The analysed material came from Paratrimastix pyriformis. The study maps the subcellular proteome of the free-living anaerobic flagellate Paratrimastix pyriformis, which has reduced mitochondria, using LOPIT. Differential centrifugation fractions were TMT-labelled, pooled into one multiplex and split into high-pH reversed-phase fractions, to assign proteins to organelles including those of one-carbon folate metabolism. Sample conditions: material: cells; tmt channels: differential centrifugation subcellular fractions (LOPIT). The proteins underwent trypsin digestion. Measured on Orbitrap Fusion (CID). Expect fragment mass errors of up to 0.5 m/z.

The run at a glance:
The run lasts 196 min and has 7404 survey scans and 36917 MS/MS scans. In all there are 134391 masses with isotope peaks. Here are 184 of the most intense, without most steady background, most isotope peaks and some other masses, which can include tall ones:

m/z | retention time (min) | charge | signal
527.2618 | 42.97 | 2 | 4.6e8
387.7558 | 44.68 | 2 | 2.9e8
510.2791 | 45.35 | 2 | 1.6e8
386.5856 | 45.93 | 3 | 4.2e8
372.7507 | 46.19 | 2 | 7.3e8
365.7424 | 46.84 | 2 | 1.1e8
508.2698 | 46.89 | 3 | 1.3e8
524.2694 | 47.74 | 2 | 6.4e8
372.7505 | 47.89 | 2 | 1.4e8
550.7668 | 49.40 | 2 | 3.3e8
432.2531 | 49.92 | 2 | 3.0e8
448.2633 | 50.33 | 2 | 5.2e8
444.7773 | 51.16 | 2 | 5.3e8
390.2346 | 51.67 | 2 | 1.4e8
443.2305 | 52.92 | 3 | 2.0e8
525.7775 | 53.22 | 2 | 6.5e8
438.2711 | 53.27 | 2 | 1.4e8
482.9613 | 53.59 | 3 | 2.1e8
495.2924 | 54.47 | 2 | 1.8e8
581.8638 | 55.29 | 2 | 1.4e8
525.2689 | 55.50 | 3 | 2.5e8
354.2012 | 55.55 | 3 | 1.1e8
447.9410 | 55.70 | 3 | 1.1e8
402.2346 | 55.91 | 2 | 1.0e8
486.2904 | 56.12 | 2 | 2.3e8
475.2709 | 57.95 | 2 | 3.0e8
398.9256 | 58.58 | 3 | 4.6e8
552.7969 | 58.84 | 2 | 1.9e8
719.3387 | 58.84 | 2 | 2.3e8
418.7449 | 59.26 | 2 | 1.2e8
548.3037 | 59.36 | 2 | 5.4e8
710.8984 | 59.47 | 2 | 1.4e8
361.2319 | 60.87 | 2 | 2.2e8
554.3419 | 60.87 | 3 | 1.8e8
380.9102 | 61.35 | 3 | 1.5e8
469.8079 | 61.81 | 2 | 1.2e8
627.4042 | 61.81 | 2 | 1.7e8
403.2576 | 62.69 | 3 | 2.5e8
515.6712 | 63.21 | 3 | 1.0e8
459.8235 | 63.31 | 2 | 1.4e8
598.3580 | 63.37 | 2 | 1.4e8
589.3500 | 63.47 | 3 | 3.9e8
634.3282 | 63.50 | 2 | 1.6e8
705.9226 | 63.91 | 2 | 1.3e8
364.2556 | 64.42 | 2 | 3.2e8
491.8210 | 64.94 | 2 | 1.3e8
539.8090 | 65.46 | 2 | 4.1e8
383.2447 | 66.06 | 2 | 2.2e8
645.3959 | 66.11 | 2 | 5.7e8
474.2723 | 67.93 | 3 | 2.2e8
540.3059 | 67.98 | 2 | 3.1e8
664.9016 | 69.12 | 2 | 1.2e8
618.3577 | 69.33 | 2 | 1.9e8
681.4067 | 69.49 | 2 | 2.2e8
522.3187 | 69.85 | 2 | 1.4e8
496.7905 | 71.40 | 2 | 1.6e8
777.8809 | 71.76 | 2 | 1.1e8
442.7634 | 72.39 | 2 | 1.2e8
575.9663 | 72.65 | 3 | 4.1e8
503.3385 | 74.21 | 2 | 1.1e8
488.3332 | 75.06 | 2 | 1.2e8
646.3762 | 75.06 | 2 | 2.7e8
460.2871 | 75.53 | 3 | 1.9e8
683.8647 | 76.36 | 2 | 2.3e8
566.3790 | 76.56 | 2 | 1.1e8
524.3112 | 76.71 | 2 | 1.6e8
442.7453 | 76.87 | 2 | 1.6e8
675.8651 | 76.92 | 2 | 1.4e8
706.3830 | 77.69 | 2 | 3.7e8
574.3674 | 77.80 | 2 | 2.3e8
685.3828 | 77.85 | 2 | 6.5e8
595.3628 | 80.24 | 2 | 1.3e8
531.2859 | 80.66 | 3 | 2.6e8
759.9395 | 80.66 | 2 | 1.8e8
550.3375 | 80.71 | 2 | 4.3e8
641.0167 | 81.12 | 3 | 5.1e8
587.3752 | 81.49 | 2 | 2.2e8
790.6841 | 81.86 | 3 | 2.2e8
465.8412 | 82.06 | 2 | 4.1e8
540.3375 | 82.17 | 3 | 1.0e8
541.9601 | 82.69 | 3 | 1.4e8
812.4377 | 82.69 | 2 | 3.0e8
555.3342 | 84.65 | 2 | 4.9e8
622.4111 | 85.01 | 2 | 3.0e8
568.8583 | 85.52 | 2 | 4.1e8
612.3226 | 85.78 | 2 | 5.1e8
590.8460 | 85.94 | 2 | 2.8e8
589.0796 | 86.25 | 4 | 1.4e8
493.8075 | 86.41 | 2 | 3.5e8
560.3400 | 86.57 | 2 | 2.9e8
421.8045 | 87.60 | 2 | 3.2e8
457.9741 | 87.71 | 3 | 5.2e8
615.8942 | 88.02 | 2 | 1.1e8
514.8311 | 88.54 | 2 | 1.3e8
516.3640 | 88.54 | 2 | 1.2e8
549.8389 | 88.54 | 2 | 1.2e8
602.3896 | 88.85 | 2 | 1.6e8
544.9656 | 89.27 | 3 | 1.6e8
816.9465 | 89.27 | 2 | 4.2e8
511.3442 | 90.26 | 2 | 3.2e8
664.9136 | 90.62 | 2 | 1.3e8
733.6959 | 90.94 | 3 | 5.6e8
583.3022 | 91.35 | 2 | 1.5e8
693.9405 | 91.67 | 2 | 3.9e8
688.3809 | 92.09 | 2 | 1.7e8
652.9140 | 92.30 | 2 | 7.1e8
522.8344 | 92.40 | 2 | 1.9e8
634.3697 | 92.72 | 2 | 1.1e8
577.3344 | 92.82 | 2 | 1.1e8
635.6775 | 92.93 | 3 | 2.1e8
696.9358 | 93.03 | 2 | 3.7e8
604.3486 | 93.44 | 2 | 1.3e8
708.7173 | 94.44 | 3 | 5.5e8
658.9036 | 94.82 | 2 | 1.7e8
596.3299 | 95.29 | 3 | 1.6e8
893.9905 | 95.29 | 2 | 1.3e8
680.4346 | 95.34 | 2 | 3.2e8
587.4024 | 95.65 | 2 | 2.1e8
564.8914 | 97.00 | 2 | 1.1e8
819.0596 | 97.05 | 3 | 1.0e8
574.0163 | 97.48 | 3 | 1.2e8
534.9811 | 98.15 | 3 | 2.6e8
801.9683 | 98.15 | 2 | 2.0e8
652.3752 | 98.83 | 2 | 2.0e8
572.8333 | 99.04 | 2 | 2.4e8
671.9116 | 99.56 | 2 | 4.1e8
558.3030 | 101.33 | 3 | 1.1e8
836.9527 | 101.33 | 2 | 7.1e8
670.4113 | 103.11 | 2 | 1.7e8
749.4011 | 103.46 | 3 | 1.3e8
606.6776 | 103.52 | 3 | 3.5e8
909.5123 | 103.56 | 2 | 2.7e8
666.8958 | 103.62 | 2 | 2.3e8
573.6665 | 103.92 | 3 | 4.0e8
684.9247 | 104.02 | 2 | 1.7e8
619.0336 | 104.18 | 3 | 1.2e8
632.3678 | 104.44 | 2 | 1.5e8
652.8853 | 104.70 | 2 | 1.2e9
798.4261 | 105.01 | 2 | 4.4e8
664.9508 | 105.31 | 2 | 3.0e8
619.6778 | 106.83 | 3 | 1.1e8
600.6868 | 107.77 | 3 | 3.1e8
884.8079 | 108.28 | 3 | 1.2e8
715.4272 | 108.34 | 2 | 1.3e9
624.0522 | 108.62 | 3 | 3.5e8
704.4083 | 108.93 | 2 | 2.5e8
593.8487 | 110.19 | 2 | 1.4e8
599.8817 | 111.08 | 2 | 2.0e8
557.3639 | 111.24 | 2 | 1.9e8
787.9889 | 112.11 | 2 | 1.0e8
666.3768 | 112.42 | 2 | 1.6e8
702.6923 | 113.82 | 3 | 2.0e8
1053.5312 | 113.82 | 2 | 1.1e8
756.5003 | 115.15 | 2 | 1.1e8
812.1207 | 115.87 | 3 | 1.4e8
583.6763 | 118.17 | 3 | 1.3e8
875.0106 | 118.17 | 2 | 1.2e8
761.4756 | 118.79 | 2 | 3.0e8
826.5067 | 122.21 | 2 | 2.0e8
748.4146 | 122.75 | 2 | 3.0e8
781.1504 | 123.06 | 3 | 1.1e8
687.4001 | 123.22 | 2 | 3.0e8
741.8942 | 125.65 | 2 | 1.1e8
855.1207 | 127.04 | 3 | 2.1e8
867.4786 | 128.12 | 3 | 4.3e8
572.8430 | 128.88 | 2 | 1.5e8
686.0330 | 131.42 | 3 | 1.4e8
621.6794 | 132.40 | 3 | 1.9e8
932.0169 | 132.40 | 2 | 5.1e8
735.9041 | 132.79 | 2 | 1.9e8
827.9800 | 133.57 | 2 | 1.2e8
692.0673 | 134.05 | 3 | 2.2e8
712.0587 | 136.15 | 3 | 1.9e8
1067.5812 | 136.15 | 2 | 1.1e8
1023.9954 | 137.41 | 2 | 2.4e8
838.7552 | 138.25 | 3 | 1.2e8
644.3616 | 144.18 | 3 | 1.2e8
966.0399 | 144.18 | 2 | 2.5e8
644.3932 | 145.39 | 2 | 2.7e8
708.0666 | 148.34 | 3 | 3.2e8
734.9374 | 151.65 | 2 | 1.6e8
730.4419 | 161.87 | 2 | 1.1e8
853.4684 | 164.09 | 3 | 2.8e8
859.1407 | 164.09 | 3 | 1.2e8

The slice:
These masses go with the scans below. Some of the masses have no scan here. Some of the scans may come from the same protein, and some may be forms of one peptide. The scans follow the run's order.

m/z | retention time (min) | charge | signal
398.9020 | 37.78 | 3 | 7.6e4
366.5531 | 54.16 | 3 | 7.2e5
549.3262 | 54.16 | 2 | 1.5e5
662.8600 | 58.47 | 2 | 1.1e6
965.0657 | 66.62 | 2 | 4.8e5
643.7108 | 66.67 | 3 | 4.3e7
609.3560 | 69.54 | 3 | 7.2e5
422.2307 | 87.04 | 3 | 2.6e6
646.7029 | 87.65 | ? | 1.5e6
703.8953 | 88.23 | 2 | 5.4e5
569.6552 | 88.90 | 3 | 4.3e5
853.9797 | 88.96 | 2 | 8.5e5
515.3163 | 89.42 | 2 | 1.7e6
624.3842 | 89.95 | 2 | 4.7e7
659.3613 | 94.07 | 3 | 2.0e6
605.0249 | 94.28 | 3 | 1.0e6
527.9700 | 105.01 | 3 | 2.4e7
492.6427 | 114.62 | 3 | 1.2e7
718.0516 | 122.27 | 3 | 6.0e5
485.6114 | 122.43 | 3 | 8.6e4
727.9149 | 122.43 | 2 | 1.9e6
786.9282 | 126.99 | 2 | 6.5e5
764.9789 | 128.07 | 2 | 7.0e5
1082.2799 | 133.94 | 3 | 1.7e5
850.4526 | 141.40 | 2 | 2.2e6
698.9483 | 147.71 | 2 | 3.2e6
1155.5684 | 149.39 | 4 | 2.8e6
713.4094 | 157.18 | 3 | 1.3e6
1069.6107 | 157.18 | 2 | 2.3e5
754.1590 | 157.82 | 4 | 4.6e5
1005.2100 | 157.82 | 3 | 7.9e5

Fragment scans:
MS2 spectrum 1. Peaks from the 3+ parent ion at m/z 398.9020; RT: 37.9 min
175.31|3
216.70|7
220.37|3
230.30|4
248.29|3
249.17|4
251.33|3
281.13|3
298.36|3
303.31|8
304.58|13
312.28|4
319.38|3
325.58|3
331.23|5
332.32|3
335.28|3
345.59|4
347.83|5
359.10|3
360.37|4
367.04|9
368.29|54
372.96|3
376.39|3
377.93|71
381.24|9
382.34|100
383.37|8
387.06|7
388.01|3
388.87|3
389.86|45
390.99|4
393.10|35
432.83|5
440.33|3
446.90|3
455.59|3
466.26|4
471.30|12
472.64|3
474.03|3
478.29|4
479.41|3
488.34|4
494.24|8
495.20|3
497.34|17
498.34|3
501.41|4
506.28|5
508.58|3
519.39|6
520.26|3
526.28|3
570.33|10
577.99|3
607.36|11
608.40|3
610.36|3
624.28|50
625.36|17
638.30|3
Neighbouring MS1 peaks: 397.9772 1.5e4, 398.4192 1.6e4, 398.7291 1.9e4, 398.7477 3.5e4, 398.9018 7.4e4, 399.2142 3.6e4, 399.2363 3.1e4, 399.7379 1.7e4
Leading candidate: [+229.1629]-LQVQGHAGR (confidence 98%)
From: Uncharacterized protein (PAPYR_2278, A0ABQ8UQ07)
Annotated peaks: 303.31 (y3) | 393.10 (precursor-18(3+)) | 440.33 (y4) | 471.30 (b2) | 497.34 (y5) | 498.34 (y5+i) | 570.33 (b3)

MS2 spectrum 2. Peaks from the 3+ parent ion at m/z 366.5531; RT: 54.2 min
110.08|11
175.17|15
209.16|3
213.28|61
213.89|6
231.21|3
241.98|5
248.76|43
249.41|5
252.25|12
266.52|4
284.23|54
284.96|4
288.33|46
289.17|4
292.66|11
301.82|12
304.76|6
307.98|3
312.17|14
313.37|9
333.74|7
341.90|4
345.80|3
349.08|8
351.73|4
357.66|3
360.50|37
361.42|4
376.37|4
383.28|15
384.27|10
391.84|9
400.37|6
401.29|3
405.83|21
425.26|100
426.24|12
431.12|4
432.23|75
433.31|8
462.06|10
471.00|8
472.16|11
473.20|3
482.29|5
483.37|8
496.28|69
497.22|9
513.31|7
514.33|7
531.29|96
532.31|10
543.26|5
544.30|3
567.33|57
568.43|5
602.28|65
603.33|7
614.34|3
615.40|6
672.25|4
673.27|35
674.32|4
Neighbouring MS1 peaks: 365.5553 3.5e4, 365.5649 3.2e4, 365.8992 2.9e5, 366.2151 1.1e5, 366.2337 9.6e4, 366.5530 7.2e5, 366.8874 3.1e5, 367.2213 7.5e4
Leading candidate: [+229.1629]-MAVAAHLR (confidence 99%)
From: Cation Diffusion Facilitator (PAPYR_8262, A0ABQ8UB49)
Annotated peaks: 110.08 (imm(H)) | 175.17 (y1) | 213.28 (y3(2+)) | 248.76 (y4(2+)) | 284.23 (y5(2+)) | 288.33 (y2) | 292.66 (b4-18(2+)) | 301.82 (b4(2+)) | 333.74 (y6(2+)) | 360.50 (precursor-18(3+)) | 405.83 (b6(2+)) | 425.26 (y3) | 426.24 (y3+i) | 432.23 (b2) | 433.31 (b2+i) | 462.06 (b7(2+)) | 496.28 (y4) | 497.22 (y4+i) | 513.31 (b3-18) | 531.29 (b3) | 532.31 (b3+i) | 567.33 (y5) | 568.43 (y5+i) | 602.28 (b4) | 603.33 (b4+i) | 673.27 (b5) | 674.32 (b5+i)

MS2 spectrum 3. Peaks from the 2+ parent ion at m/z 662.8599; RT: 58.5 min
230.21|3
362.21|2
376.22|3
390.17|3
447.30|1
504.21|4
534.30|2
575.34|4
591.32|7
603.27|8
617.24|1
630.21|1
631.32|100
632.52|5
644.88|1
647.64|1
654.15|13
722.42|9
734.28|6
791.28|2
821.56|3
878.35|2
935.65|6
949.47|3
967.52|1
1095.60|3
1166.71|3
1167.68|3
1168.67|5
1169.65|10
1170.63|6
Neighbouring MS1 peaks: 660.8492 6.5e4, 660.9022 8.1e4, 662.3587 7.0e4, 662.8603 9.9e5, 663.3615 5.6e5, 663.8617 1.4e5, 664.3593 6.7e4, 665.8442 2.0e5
Leading candidate: [+229.1629]-C[+57.0215]NVMGSAK[+229.1629] (confidence 99%)
From: Methionine synthase (PAPYR_5128, A0ABQ8UIL1)
Annotated peaks: 362.21 (a1) | 376.22 (y1) | 390.17 (b1) | 447.30 (y2) | 504.21 (b2) | 534.30 (y3) | 575.34 (a3) | 591.32 (y4) | 603.27 (b3) | 654.15 (precursor-18(2+)) | 722.42 (y5) | 734.28 (b4) | 791.28 (b5) | 821.56 (y6) | 878.35 (b6) | 949.47 (b7)

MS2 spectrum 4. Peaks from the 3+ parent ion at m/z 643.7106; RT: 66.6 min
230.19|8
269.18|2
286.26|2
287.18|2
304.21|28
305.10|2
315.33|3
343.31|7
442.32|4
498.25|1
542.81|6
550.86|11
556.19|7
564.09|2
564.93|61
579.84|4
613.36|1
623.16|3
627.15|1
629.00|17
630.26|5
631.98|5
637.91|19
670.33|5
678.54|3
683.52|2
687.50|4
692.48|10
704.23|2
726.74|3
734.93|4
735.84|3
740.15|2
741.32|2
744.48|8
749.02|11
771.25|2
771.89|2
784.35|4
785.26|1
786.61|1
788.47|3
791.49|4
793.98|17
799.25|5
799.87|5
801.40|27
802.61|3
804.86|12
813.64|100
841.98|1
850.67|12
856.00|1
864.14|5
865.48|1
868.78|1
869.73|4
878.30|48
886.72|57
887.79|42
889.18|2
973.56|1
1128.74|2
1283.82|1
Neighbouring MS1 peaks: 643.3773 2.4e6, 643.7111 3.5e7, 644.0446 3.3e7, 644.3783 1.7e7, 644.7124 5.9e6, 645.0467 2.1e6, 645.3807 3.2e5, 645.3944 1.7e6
Leading candidate: [+229.1629]-LVNNTK[+229.1629]PGTIEER (confidence 99%)
From: Actin binding protein (PAPYR_5280, A0ABQ8UHQ0)
Annotated peaks: 304.21 (y2) | 315.33 (a1) | 343.31 (b1) | 442.32 (b2) | 564.93 (b6(2+)) | 579.84 (y8(2+)) | 637.91 (precursor-18(3+)) | 670.33 (b4) | 678.54 (y10-18(2+)) | 687.50 (y10(2+)) | 692.48 (b9(2+)) | 740.15 (b10-18(2+)) | 744.48 (y11(2+)) | 749.02 (b10(2+)) | 784.35 (y7-17) | 785.26 (y7-17+i) | 793.98 (y12(2+)) | 801.40 (y7) | 804.86 (b11-18(2+) or b11-17(2+)) | 813.64 (b11(2+)) | 878.30 (b12(2+)) | 1128.74 (b6)

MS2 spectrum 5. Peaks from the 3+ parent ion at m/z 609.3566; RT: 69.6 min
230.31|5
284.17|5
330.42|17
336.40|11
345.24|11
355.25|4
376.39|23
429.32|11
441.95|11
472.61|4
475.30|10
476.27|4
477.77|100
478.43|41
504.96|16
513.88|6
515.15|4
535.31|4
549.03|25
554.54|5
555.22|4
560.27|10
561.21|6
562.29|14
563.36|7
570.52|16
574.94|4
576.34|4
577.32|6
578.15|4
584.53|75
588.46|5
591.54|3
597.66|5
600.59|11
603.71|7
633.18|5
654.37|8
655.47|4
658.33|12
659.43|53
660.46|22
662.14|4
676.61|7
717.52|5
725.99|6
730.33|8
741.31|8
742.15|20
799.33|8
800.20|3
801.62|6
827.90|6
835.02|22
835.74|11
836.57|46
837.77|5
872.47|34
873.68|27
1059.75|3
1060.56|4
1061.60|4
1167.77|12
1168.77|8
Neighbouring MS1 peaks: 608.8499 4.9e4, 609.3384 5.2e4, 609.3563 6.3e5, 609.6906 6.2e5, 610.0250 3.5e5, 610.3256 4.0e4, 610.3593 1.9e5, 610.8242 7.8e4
Leading candidate: [+229.1629]-DGLRPADAAAPSVK[+229.1629] (confidence 99%)
From: Ubiquitin-like domain-containing protein (PAPYR_2218, A0ABQ8UPV4)
Annotated peaks: 330.42 (y4(2+)) | 336.40 (b4(2+)) | 345.24 (b1) | 376.39 (y1) | 475.30 (y2) | 476.27 (y2+i) | 477.77 (b7(2+)) | 515.15 (b3) | 549.03 (b9(2+)) | 562.29 (y3) | 563.36 (y3+i) | 584.53 (b10(2+)) | 654.37 (b4-17) | 655.47 (b4-17+i) | 659.43 (y4) | 660.46 (y4+i) | 676.61 (b12(2+)) | 725.99 (b13(2+)) | 730.33 (y5) | 741.31 (y13(2+)) | 801.62 (y6) | 872.47 (y7) | 1167.77 (b10) | 1168.77 (b10+i)

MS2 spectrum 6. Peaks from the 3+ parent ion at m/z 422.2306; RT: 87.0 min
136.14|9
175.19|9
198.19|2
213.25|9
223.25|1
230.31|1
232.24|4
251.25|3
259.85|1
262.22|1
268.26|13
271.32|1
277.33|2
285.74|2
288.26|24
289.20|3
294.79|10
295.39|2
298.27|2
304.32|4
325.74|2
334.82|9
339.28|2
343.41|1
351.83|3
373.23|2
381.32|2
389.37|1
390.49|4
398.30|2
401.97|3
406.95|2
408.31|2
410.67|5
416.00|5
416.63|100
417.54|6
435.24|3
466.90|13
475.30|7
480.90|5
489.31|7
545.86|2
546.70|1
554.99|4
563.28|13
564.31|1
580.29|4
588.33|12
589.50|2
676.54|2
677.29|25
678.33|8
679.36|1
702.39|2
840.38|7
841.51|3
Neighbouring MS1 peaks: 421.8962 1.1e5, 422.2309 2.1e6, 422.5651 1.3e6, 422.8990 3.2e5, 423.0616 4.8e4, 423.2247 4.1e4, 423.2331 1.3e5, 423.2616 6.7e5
Leading candidate: [+229.1629]-WFNYHLR (confidence 99%)
From: Actin binding protein (PAPYR_5280, A0ABQ8UHQ0)
Annotated peaks: 136.14 (imm(Y)) | 175.19 (y1) | 213.25 (y3(2+)) | 288.26 (y2) | 294.79 (y4(2+)) | 351.83 (y5(2+)) | 408.31 (y3-17) | 489.31 (b5(2+)) | 545.86 (b6(2+)) | 563.28 (b2) | 564.31 (b2+i) | 588.33 (y4) | 589.50 (y4+i) | 677.29 (b3) | 678.33 (b3+i) | 702.39 (y5) | 840.38 (b4) | 841.51 (b4+i)

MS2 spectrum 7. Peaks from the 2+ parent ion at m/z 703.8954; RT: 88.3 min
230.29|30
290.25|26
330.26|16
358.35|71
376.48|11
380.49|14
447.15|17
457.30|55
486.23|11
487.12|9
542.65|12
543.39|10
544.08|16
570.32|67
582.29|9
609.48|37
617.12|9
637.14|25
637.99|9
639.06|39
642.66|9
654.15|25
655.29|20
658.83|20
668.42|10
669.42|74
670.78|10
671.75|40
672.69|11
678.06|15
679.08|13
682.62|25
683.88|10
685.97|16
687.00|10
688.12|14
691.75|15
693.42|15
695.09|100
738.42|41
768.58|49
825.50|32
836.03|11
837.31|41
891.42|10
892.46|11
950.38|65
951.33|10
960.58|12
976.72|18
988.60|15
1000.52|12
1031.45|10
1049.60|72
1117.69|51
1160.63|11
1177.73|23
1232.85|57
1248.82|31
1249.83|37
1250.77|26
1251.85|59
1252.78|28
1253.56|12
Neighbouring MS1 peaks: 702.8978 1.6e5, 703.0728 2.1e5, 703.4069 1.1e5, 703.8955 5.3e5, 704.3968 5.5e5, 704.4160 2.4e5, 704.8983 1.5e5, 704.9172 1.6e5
Leading candidate: [+229.1629]-QVLVVGYEDR (confidence 99%)
From: ADP-ribosylhydrolase ARH3 (PAPYR_9262, A0ABQ8UEB0)
Annotated peaks: 290.25 (y2) | 330.26 (a1) | 358.35 (b1) | 457.30 (b2) | 570.32 (b3) | 582.29 (y4) | 639.06 (y5) | 669.42 (b4) | 695.09 (precursor-18(2+)) | 738.42 (y6) | 768.58 (b5) | 825.50 (b6) | 837.31 (y7) | 950.38 (y8) | 951.33 (y8+i) | 988.60 (b7) | 1049.60 (y9) | 1117.69 (b8) | 1232.85 (b9)

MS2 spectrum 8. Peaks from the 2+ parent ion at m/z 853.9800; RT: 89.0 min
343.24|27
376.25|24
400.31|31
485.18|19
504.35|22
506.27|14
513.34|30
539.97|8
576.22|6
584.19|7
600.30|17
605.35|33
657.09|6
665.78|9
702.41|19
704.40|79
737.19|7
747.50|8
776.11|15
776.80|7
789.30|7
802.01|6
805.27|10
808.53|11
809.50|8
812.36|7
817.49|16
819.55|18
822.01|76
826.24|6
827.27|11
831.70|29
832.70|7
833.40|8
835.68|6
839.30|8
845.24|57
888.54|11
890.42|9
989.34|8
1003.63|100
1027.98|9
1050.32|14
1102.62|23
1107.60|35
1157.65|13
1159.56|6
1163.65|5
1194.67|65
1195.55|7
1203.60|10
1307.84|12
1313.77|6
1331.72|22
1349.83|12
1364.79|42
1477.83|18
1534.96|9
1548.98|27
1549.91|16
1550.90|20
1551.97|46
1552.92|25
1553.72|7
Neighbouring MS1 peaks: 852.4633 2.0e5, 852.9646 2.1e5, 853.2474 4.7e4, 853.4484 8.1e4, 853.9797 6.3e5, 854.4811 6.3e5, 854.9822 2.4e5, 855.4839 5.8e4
Leading candidate: [+229.1629]-LGISGC[+57.0215]ADVTQK[+229.1629] (confidence 99%)
From: Ubiquitin-like domain-containing protein (PAPYR_2218, A0ABQ8UPV4)
Annotated peaks: 343.24 (b1) | 376.25 (y1) | 400.31 (b2) | 504.35 (y2) | 513.34 (b3) | 600.30 (b4) | 605.35 (y3) | 704.40 (y4) | 817.49 (b6) | 819.55 (y5) | 845.24 (precursor-18(2+)) | 888.54 (b7) | 890.42 (y6) | 1003.63 (b8) | 1102.62 (b9) | 1107.60 (y8) | 1194.67 (y9) | 1195.55 (y9+i) | 1203.60 (b10) | 1307.84 (y10) | 1313.77 (b11-18) | 1331.72 (b11) | 1364.79 (y11)

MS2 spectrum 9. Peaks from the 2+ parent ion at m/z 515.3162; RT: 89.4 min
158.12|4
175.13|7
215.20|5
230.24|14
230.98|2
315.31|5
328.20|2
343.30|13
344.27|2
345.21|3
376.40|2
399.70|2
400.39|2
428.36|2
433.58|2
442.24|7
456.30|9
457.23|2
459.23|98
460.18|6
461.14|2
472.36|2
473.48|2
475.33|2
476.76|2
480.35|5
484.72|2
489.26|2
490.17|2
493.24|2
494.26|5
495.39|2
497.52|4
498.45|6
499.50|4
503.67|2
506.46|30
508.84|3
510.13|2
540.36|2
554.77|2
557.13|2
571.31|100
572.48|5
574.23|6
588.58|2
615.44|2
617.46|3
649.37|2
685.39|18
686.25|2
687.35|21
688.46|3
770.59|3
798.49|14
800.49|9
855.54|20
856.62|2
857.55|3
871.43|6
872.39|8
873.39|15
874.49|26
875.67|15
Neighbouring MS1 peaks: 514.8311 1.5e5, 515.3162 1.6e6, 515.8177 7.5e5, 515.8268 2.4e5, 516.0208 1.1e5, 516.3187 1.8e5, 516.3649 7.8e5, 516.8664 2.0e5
Leading candidate: [+229.1629]-LLDNLGR (confidence 99%)
From: histone deacetylase (PAPYR_2884, A0ABQ8URG7)
Annotated peaks: 158.12 (y1-17) | 175.13 (y1) | 230.24 (y4(2+)) | 315.31 (a1) | 328.20 (y3-17) | 343.30 (b1) | 345.21 (y3) | 442.24 (y4-17) | 456.30 (b2) | 457.23 (b2+i) | 459.23 (y4) | 460.18 (y4+i) | 506.46 (precursor-18(2+)) | 571.31 (b3) | 572.48 (b3+i) | 574.23 (y5) | 685.39 (b4) | 686.25 (b4+i) | 687.35 (y6) | 688.46 (y6+i) | 798.49 (b5) | 855.54 (b6) | 856.62 (b6+i)

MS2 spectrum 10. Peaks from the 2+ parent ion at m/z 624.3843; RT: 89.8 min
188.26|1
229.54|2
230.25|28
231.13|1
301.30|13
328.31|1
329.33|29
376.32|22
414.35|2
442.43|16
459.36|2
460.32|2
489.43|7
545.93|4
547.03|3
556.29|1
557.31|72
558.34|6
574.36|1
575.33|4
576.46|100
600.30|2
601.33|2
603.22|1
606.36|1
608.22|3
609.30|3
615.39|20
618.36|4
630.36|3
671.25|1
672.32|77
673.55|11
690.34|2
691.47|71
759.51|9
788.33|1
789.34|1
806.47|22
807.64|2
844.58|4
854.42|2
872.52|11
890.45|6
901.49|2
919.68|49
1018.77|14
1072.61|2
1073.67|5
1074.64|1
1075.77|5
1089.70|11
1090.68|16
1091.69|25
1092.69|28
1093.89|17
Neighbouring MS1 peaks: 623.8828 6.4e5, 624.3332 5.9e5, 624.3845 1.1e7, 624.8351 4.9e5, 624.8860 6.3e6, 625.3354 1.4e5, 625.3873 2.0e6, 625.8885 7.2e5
Leading candidate: [+229.1629]-VLDDSLK[+229.1629] (confidence 99%)
From: Actin binding protein (PAPYR_5280, A0ABQ8UHQ0)
Annotated peaks: 301.30 (a1) | 329.33 (b1) | 376.32 (y1) | 414.35 (a2) | 442.43 (b2) | 489.43 (y2) | 557.31 (b3) | 576.46 (y3) | 615.39 (precursor-18(2+)) | 672.32 (b4) | 691.47 (y4) | 759.51 (b5) | 806.47 (y5) | 807.64 (y5+i) | 844.58 (a6) | 854.42 (b6-18) | 872.52 (b6) | 919.68 (y6)

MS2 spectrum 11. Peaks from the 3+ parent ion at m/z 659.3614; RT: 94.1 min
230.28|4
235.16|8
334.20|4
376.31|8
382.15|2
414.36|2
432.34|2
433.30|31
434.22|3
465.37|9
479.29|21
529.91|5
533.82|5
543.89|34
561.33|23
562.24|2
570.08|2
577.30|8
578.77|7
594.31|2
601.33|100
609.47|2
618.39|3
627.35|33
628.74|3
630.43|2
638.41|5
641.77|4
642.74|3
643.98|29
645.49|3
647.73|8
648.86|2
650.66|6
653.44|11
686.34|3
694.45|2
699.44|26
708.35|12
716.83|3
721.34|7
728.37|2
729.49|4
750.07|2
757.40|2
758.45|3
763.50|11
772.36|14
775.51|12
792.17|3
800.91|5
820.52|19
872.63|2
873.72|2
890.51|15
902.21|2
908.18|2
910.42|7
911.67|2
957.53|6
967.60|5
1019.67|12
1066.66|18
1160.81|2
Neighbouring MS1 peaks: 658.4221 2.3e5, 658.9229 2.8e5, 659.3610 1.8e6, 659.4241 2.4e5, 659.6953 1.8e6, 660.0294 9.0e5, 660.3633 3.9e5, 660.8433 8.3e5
Leading candidate: [+229.1629]-AIFC[+57.0215]VHEDITQGK[+229.1629] (confidence 99%)
From: Actin binding protein (PAPYR_5280, A0ABQ8UHQ0)
Annotated peaks: 376.31 (y1) | 414.36 (b2) | 433.30 (y2) | 434.22 (y2+i) | 479.29 (b6(2+)) | 543.89 (b7(2+)) | 561.33 (y3 or b3) | 578.77 (y8(2+)) | 601.33 (b8(2+)) | 653.44 (precursor-18(3+)) | 699.44 (b10-18(2+) or y10-18(2+)) | 708.35 (y10(2+) or b10(2+)) | 721.34 (b4) | 758.45 (y5-17) | 763.50 (b11-18(2+)) | 772.36 (b11(2+)) | 775.51 (y5) | 800.91 (b12(2+)) | 820.52 (b5) | 890.51 (y6) | 957.53 (b6) | 1019.67 (y7)

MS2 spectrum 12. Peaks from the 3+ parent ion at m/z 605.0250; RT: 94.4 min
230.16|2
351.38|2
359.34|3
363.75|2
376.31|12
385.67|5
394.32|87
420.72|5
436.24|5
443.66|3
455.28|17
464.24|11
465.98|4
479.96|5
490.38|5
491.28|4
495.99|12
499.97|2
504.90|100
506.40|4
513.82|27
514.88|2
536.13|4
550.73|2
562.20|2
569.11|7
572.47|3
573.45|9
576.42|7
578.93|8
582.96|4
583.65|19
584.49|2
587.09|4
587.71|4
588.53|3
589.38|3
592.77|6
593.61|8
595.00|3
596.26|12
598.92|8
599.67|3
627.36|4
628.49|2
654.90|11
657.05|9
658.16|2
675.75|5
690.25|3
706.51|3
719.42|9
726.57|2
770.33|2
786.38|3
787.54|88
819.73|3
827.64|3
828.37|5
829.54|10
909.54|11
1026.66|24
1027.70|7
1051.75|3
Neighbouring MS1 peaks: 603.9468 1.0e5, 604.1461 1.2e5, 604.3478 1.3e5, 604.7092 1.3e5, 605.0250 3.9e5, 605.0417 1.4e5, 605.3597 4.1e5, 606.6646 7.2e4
Leading candidate: [+229.1629]-VALNVNSVPNAEK[+229.1629] (confidence 99%)
From: Ubiquitin-like domain-containing protein (PAPYR_2218, A0ABQ8UPV4)
Annotated peaks: 359.34 (y1-17) | 376.31 (y1) | 394.32 (y5(2+)) | 455.28 (b7-18(2+)) | 464.24 (b7(2+)) | 504.90 (b8-18(2+)) | 513.82 (b8(2+)) | 576.42 (y3) | 627.36 (b4) | 654.90 (b11(2+)) | 719.42 (b12(2+)) | 726.57 (b5) | 787.54 (y5) | 909.54 (b7-18) | 1026.66 (b8) | 1027.70 (b8+i)

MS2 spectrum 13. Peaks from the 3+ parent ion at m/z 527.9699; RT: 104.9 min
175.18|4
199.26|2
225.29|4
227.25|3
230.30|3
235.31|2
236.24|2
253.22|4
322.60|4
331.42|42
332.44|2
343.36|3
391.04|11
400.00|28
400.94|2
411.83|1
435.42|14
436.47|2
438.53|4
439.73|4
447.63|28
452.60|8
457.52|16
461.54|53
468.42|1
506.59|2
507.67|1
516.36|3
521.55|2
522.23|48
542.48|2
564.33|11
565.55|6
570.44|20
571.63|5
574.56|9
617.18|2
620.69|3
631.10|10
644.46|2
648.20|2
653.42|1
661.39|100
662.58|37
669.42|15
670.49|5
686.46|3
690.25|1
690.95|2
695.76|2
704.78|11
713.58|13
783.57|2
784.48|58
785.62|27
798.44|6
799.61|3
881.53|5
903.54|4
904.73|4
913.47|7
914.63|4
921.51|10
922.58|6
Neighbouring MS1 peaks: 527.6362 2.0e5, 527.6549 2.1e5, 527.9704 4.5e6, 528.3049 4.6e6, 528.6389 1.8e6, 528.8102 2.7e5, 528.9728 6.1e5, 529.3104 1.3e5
Leading candidate: [+229.1629]-INLVDHPELFR (confidence 99%)
From: Actin binding protein (PAPYR_5280, A0ABQ8UHQ0)
Annotated peaks: 175.18 (y1) | 331.42 (y5(2+)) | 343.36 (b1) | 400.00 (y6(2+)) | 435.42 (y3) | 436.47 (y3+i) | 452.60 (b6-18(2+) or b6-17(2+)) | 457.52 (y7(2+)) | 461.54 (b6(2+)) | 522.23 (precursor-18(3+)) | 542.48 (a3) | 564.33 (y4) | 570.44 (b3) | 571.63 (b3+i) | 574.56 (b8(2+)) | 631.10 (b9(2+)) | 661.39 (y5) | 662.58 (y5+i) | 669.42 (b4) | 670.49 (b4+i) | 704.78 (b10(2+)) | 784.48 (b5) | 785.62 (b5+i) | 798.44 (y6) | 799.61 (y6+i) | 903.54 (b6-18) | 913.47 (y7) | 914.63 (y7+i) | 921.51 (b6) | 922.58 (b6+i)

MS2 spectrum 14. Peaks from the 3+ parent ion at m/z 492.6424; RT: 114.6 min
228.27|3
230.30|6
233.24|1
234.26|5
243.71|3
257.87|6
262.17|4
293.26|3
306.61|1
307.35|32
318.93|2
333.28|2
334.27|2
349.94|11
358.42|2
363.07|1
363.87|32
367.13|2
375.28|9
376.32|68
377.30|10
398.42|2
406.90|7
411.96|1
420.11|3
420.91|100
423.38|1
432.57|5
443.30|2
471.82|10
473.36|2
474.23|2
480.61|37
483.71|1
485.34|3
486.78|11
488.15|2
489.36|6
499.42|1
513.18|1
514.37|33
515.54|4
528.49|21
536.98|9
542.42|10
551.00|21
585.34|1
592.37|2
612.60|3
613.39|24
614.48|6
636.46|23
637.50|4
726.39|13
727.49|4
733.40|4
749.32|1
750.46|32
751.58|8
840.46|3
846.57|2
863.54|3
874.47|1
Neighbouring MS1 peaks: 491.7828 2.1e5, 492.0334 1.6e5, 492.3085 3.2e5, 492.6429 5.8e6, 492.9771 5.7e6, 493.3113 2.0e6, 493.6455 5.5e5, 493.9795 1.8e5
Leading candidate: [+229.1629]-FHVLNFLK[+229.1629] (confidence 99%)
From: Actin binding protein (PAPYR_5280, A0ABQ8UHQ0)
Annotated peaks: 257.87 (b2(2+)) | 307.35 (b3(2+)) | 318.93 (y3(2+)) | 363.87 (b4(2+)) | 376.32 (y1) | 420.91 (b5(2+)) | 432.57 (y5(2+)) | 485.34 (b6-18(2+)) | 486.78 (precursor-18(3+)) | 489.36 (y2) | 514.37 (b2) | 515.54 (b2+i) | 551.00 (b7(2+)) | 613.39 (b3) | 614.48 (b3+i) | 636.46 (y3) | 637.50 (y3+i) | 726.39 (b4) | 727.49 (b4+i) | 750.46 (y4) | 751.58 (y4+i) | 840.46 (b5) | 846.57 (y5-17) | 863.54 (y5)

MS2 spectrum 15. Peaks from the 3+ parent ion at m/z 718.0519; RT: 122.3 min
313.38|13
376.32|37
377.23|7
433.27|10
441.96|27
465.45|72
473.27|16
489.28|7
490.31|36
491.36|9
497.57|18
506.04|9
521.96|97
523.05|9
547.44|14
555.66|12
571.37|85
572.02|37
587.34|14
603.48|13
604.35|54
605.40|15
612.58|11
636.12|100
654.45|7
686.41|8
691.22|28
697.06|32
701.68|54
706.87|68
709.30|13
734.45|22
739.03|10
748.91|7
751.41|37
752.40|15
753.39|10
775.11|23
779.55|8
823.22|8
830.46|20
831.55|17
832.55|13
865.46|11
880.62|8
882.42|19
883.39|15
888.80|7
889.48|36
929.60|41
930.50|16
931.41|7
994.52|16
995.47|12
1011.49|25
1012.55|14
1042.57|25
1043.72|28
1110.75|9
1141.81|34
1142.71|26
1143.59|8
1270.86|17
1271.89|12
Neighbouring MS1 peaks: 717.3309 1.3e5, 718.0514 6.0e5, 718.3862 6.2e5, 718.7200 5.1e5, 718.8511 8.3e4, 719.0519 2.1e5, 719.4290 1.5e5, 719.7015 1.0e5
Leading candidate: [+229.1629]-EITEQVLVEMM[+15.9949]NNK[+229.1629] (confidence 98%)
From: Actin binding protein (PAPYR_5280, A0ABQ8UHQ0)
Annotated peaks: 376.32 (y1) | 377.23 (y1+i) | 441.96 (y5(2+)) | 465.45 (b6(2+)) | 473.27 (y2-17) | 490.31 (y2) | 491.36 (y2+i) | 521.96 (b7(2+)) | 555.66 (y7(2+)) | 571.37 (b8(2+)) | 587.34 (y3-17) | 603.48 (y8-18(2+)) | 604.35 (y3) | 605.40 (y3+i) | 612.58 (y8(2+)) | 636.12 (b9(2+)) | 701.68 (b10(2+)) | 751.41 (y4) | 752.40 (y4+i) | 775.11 (b11(2+)) | 830.46 (b5) | 865.46 (y5-17) | 882.42 (y5) | 929.60 (b6) | 930.50 (b6+i) | 1011.49 (y6) | 1012.55 (y6+i) | 1042.57 (b7) | 1141.81 (b8) | 1142.71 (b8+i) | 1270.86 (b9) | 1271.89 (b9+i)

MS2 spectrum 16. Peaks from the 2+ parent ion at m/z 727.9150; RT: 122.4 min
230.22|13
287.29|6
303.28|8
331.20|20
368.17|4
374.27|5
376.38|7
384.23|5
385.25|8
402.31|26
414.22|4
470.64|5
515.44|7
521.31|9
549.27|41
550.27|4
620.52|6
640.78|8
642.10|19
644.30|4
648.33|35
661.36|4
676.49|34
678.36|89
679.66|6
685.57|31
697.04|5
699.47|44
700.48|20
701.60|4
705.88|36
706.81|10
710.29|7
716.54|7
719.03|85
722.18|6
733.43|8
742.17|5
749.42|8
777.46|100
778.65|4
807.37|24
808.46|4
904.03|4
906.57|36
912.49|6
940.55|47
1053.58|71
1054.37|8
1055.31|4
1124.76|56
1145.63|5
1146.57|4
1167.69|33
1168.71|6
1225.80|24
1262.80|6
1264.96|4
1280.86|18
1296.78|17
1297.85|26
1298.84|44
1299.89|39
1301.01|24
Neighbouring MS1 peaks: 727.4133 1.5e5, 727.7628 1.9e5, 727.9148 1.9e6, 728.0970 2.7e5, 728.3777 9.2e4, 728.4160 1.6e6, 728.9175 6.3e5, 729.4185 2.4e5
Leading candidate: [+229.1629]-TAFVEYLNLR (confidence 99%)
From: Actin binding protein (PAPYR_5280, A0ABQ8UHQ0)
Annotated peaks: 303.28 (a1) | 331.20 (b1) | 374.27 (a2) | 385.25 (y3-17 or b2-17) | 402.31 (y3 or b2) | 515.44 (y4) | 521.31 (a3) | 549.27 (b3) | 550.27 (b3+i) | 620.52 (a4) | 648.33 (b4) | 661.36 (y5-17) | 678.36 (y5) | 719.03 (precursor-18(2+)) | 749.42 (a5) | 777.46 (b5) | 778.65 (b5+i) | 807.37 (y6) | 808.46 (y6+i) | 906.57 (y7) | 912.49 (a6) | 940.55 (b6) | 1053.58 (y8) | 1124.76 (y9) | 1167.69 (b8) | 1168.71 (b8+i) | 1262.80 (b9-18) | 1280.86 (b9)

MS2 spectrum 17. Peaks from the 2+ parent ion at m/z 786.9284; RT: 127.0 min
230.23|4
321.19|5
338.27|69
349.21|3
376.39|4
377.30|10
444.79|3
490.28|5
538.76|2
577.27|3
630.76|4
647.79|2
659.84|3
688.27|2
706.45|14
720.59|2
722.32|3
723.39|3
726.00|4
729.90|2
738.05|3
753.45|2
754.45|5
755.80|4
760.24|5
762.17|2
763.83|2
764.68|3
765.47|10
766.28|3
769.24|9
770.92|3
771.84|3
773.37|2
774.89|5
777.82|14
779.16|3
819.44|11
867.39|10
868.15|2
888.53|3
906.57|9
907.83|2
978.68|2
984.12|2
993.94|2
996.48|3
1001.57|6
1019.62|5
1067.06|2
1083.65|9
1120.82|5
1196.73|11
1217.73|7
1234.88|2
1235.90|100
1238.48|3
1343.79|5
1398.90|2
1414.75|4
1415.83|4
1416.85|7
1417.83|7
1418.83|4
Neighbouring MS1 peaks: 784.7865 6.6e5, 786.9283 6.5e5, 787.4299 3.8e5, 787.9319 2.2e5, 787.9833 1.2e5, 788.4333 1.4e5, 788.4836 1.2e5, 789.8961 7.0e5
Leading candidate: [+229.1629]-FISELSLTDYR (confidence 99%)
From: G2/mitotic-specific cyclin-B (PAPYR_7834, A0ABQ8UJ19)
Annotated peaks: 321.19 (y2-17) | 338.27 (y2) | 349.21 (a1) | 377.30 (b1) | 490.28 (b2) | 577.27 (b3) | 706.45 (b4) | 754.45 (y6) | 777.82 (precursor-18(2+)) | 819.44 (b5) | 867.39 (y7) | 888.53 (b6-18) | 906.57 (b6) | 996.48 (y8) | 1001.57 (b7-18) | 1019.62 (b7) | 1083.65 (y9) | 1120.82 (b8) | 1196.73 (y10) | 1217.73 (b9-18) | 1235.90 (b9) | 1398.90 (b10)

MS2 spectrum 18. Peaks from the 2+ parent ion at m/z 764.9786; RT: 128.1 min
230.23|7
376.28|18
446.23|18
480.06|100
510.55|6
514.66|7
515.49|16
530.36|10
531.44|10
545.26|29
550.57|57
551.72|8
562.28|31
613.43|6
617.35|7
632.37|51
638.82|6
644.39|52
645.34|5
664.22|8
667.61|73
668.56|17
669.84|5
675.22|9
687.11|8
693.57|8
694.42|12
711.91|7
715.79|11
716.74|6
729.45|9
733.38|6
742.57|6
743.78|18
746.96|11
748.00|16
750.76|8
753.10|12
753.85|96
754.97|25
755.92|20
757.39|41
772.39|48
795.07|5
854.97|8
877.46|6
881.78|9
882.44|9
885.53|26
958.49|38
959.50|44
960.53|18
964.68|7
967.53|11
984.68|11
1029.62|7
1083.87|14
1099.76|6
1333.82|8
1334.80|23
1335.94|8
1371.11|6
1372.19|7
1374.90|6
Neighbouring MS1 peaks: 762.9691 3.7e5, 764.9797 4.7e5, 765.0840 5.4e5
Leading candidate: [+229.1629]-SEVVLPIWK[+229.1629] (confidence 99%)
From: Cation/H+ exchanger protein 1 (PAPYR_9702, A0ABQ8U7P9)
Annotated peaks: 376.28 (y1) | 446.23 (b2) | 545.26 (b3) | 562.28 (y2) | 644.39 (b4) | 645.34 (b4+i) | 729.45 (a5) | 757.39 (b5) | 772.39 (y4) | 885.53 (y5) | 967.53 (b7) | 984.68 (y6)

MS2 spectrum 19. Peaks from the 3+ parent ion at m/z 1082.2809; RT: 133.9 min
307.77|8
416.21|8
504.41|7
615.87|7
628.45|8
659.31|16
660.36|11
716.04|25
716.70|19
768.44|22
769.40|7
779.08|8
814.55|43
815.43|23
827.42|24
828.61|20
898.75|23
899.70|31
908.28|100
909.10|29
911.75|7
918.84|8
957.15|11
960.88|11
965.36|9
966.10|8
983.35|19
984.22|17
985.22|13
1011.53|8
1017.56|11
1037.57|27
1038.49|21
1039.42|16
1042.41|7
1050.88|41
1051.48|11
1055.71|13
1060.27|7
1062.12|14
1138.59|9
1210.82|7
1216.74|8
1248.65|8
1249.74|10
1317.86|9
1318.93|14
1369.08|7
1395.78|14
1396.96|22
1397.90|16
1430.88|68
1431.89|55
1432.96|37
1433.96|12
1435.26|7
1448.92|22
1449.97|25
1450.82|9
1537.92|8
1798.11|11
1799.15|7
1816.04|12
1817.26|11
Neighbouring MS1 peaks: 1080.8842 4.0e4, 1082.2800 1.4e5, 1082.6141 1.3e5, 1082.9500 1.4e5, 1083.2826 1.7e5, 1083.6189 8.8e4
Leading candidate: [+229.1629]-LQSGQAPPPLVLPPATPAAATPLPQTPASAR (confidence 90%)
From: Microtubule-associated protein (PAPYR_7982, A0ABQ8UH79)
Annotated peaks: 716.04 (y15-18(2+) or b12(2+)) | 814.55 (b6) | 815.43 (b6+i) | 827.42 (y8) | 908.28 (y19(2+)) | 983.35 (b18(2+)) | 1037.57 (y10) | 1038.49 (y10+i) | 1138.59 (y11) | 1317.86 (b11) | 1430.88 (b12) | 1431.89 (b12+i) | 1448.92 (y15)

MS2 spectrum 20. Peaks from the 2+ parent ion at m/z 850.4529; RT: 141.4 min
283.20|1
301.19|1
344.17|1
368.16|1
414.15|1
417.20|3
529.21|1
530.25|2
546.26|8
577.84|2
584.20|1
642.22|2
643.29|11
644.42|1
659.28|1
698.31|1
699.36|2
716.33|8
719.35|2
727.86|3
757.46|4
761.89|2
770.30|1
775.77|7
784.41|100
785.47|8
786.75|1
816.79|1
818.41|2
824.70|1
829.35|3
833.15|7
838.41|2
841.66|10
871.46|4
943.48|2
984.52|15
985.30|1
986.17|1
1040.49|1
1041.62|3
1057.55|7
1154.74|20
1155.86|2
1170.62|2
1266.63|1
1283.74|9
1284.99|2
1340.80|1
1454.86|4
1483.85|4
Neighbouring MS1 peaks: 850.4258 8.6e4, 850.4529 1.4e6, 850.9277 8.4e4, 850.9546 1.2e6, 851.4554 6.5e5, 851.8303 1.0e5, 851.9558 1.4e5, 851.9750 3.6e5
Leading candidate: [+229.1629]-NWINNLGIEGNIN (confidence 99%)
From: Actin binding protein (PAPYR_5280, A0ABQ8UHQ0)
Annotated peaks: 417.20 (y4) | 530.25 (b2) | 546.26 (y5) | 643.29 (b3) | 644.42 (b3+i) | 716.33 (y7) | 757.46 (b4) | 829.35 (y8) | 841.66 (precursor-18(2+)) | 871.46 (b5) | 943.48 (y9) | 984.52 (b6) | 1041.62 (b7) | 1057.55 (y10) | 1154.74 (b8) | 1155.86 (b8+i) | 1283.74 (b9) | 1454.86 (b11)

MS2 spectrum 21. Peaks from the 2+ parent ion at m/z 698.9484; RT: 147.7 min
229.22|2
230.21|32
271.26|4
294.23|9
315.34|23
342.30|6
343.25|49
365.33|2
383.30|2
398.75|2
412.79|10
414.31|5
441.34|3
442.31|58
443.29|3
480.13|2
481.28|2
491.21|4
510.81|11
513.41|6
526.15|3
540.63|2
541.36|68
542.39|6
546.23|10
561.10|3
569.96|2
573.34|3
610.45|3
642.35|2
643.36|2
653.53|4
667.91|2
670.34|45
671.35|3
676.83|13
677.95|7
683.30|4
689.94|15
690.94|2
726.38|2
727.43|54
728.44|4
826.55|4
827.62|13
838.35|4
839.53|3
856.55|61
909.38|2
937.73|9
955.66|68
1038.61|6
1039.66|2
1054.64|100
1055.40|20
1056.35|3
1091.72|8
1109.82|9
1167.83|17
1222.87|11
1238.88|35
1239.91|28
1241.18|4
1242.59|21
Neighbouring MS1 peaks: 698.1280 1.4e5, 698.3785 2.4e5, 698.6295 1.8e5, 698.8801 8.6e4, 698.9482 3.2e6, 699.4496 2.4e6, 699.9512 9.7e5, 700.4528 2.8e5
Leading candidate: [+229.1629]-IVVWPLTALR (confidence 99%)
From: TLC domain (PAPYR_1922, A0ABQ8UTV7)
Annotated peaks: 271.26 (y2-17) | 315.34 (a1) | 342.30 (y3-17) | 343.25 (b1) | 414.31 (a2) | 442.31 (b2) | 513.41 (a3) | 541.36 (b3) | 542.39 (b3+i) | 573.34 (y5) | 670.34 (y6) | 671.35 (y6+i) | 689.94 (precursor-18(2+)) | 727.43 (b4) | 728.44 (b4+i) | 856.55 (y7) | 937.73 (b6) | 955.66 (y8) | 1038.61 (b7) | 1039.66 (b7+i) | 1054.64 (y9) | 1091.72 (b8-18) | 1109.82 (b8) | 1222.87 (b9)

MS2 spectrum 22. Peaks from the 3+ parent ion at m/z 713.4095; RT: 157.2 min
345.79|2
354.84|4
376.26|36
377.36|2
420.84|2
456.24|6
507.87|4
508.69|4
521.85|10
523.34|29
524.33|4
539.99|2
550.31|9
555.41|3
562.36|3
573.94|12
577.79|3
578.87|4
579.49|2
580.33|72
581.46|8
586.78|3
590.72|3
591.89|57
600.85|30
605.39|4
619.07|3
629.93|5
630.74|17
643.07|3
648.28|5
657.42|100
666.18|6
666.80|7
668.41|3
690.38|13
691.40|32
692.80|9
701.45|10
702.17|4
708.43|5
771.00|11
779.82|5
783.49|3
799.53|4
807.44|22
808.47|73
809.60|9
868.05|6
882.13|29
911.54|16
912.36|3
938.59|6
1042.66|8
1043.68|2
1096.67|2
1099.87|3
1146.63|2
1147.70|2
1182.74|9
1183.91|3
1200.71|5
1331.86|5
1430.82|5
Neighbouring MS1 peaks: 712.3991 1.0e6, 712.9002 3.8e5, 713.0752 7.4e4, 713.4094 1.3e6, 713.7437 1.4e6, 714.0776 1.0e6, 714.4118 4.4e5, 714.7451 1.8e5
Leading candidate: [+229.1629]-ILVLDGAMGTMVQGFK[+229.1629] (confidence 99%)
From: Methionine synthase (PAPYR_5128, A0ABQ8UIL1)
Annotated peaks: 354.84 (y4(2+)) | 376.26 (y1) | 377.36 (y1+i) | 521.85 (b8(2+)) | 523.34 (y2) | 524.33 (y2+i) | 550.31 (b9(2+)) | 555.41 (b3) | 562.36 (y3-18) | 580.33 (y3) | 581.46 (y3+i) | 591.89 (b10-18(2+)) | 600.85 (b10(2+)) | 657.42 (b11-18(2+)) | 668.41 (b4) | 690.38 (y4-18) | 691.40 (y4-17) | 708.43 (y4) | 771.00 (b13-18(2+)) | 779.82 (b13(2+)) | 783.49 (b5) | 799.53 (b14-18(2+)) | 807.44 (y5) | 808.47 (b14(2+)) | 882.13 (b15(2+)) | 911.54 (b7) | 912.36 (b7+i) | 938.59 (y6) | 1042.66 (b8) | 1043.68 (b8+i) | 1096.67 (y8) | 1182.74 (b10-18) | 1183.91 (b10-18+i) | 1200.71 (b10) | 1430.82 (b12)

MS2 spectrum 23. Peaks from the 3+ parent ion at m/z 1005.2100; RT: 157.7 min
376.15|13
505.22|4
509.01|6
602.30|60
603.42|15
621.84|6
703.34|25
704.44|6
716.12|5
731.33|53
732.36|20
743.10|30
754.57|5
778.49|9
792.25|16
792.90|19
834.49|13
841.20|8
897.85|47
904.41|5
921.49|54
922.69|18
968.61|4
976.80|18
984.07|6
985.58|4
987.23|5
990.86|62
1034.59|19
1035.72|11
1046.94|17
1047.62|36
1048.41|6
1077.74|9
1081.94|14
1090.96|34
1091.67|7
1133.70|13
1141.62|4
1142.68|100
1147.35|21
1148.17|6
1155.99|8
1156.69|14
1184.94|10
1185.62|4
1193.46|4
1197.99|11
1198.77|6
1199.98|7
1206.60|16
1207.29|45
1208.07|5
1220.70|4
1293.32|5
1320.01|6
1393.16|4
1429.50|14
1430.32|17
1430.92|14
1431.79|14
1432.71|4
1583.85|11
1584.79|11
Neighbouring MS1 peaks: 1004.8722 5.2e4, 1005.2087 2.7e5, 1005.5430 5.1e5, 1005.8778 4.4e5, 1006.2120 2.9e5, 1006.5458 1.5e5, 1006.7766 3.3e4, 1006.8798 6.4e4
Leading candidate: [+229.1629]-SLWDERPELEVPLWISMTPEK[+229.1629] (confidence 99%)
From: Methionine synthase (PAPYR_5128, A0ABQ8UIL1)
Annotated peaks: 376.15 (y1) | 505.22 (y2) | 602.30 (y3) | 603.42 (y3+i) | 621.84 (b8(2+)) | 703.34 (y4) | 704.44 (y4+i) | 716.12 (y10(2+)) | 731.33 (b4) | 732.36 (b4+i) | 743.10 (b10(2+)) | 792.90 (b11(2+)) | 834.49 (y5) | 841.20 (b12(2+)) | 897.85 (b13(2+)) | 904.41 (y6-17) | 921.49 (y6) | 922.69 (y6+i) | 990.86 (b14(2+)) | 1034.59 (y7) | 1035.72 (y7+i) | 1046.94 (b15(2+)) | 1077.74 (y16(2+)) | 1090.96 (b16(2+)) | 1155.99 (b17(2+)) | 1206.60 (b18(2+)) | 1220.70 (y8) | 1583.85 (b11) | 1584.79 (b11+i)

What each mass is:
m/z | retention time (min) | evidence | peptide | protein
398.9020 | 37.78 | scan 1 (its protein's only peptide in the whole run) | [+229.1629]-LQVQGHAGR | Uncharacterized protein (A0ABQ8UQ07) (rests on one peptide)
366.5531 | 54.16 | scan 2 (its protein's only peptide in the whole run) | [+229.1629]-MAVAAHLR | Cation Diffusion Facilitator (A0ABQ8UB49) (rests on one peptide)
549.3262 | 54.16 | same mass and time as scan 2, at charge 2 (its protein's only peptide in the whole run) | [+229.1629]-MAVAAHLR | Cation Diffusion Facilitator (A0ABQ8UB49) (rests on one peptide)
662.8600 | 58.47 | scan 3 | [+229.1629]-C[+57.0215]NVMGSAK[+229.1629] | Methionine synthase (A0ABQ8UIL1)
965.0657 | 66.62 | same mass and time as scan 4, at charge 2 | [+229.1629]-LVNNTK[+229.1629]PGTIEER | Actin binding protein (A0ABQ8UHQ0)
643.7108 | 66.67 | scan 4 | [+229.1629]-LVNNTK[+229.1629]PGTIEER | Actin binding protein (A0ABQ8UHQ0)
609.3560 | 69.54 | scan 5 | [+229.1629]-DGLRPADAAAPSVK[+229.1629] | Ubiquitin-like domain-containing protein (A0ABQ8UPV4)
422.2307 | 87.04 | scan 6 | [+229.1629]-WFNYHLR | Actin binding protein (A0ABQ8UHQ0)
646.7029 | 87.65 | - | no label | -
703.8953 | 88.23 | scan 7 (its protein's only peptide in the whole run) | [+229.1629]-QVLVVGYEDR | ADP-ribosylhydrolase ARH3 (A0ABQ8UEB0) (rests on one peptide)
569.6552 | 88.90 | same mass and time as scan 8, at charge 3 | [+229.1629]-LGISGC[+57.0215]ADVTQK[+229.1629] | Ubiquitin-like domain-containing protein (A0ABQ8UPV4)
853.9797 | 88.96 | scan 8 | [+229.1629]-LGISGC[+57.0215]ADVTQK[+229.1629] | Ubiquitin-like domain-containing protein (A0ABQ8UPV4)
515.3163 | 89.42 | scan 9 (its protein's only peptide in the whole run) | [+229.1629]-LLDNLGR | histone deacetylase (A0ABQ8URG7) (rests on one peptide)
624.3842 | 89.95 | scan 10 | [+229.1629]-VLDDSLK[+229.1629] | Actin binding protein (A0ABQ8UHQ0)
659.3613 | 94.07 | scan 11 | [+229.1629]-AIFC[+57.0215]VHEDITQGK[+229.1629] | Actin binding protein (A0ABQ8UHQ0)
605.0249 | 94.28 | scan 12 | [+229.1629]-VALNVNSVPNAEK[+229.1629] | Ubiquitin-like domain-containing protein (A0ABQ8UPV4)
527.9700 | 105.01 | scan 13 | [+229.1629]-INLVDHPELFR | Actin binding protein (A0ABQ8UHQ0)
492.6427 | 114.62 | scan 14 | [+229.1629]-FHVLNFLK[+229.1629] | Actin binding protein (A0ABQ8UHQ0)
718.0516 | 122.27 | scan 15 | [+229.1629]-EITEQVLVEMM[+15.9949]NNK[+229.1629] | Actin binding protein (A0ABQ8UHQ0)
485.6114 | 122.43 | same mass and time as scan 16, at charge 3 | [+229.1629]-TAFVEYLNLR | Actin binding protein (A0ABQ8UHQ0)
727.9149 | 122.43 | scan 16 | [+229.1629]-TAFVEYLNLR | Actin binding protein (A0ABQ8UHQ0)
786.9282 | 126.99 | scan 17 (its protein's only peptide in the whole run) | [+229.1629]-FISELSLTDYR | G2/mitotic-specific cyclin-B (A0ABQ8UJ19) (rests on one peptide)
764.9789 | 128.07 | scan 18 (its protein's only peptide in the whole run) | [+229.1629]-SEVVLPIWK[+229.1629] | Cation/H+ exchanger protein 1 (A0ABQ8U7P9) (rests on one peptide)
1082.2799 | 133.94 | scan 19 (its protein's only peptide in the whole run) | [+229.1629]-LQSGQAPPPLVLPPATPAAATPLPQTPASAR | Microtubule-associated protein (A0ABQ8UH79) (rests on one peptide)
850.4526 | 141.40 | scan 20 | [+229.1629]-NWINNLGIEGNIN | Actin binding protein (A0ABQ8UHQ0)
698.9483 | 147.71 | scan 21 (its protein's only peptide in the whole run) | [+229.1629]-IVVWPLTALR | TLC domain (A0ABQ8UTV7) (rests on one peptide)
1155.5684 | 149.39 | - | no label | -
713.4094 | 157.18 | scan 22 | [+229.1629]-ILVLDGAMGTMVQGFK[+229.1629] | Methionine synthase (A0ABQ8UIL1)
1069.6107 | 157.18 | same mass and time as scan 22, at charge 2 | [+229.1629]-ILVLDGAMGTMVQGFK[+229.1629] | Methionine synthase (A0ABQ8UIL1)
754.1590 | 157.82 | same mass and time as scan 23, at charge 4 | [+229.1629]-SLWDERPELEVPLWISMTPEK[+229.1629] | Methionine synthase (A0ABQ8UIL1)
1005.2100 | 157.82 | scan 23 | [+229.1629]-SLWDERPELEVPLWISMTPEK[+229.1629] | Methionine synthase (A0ABQ8UIL1)

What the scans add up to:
- Scans 3, 22 and 23: 3 peptides of Methionine synthase (PAPYR_5128, A0ABQ8UIL1). These scans cover residues 21-36, 197-217 and 387-394 of its 1103 residues.
- Scans 4, 6, 10, 11, 13, 14, 15, 16 and 20: 9 peptides of Actin binding protein (PAPYR_5280, A0ABQ8UHQ0). These scans cover residues 30-39, 72-84, 147-157, 180-186, 238-244, 307-319, 402-409, 420-433 and 502-514 of its 532 residues.
- Scans 5, 8 and 12: 3 peptides of Ubiquitin-like domain-containing protein (PAPYR_2218, A0ABQ8UPV4). These scans cover residues 82-95, 152-164 and 518-529 of its 585 residues.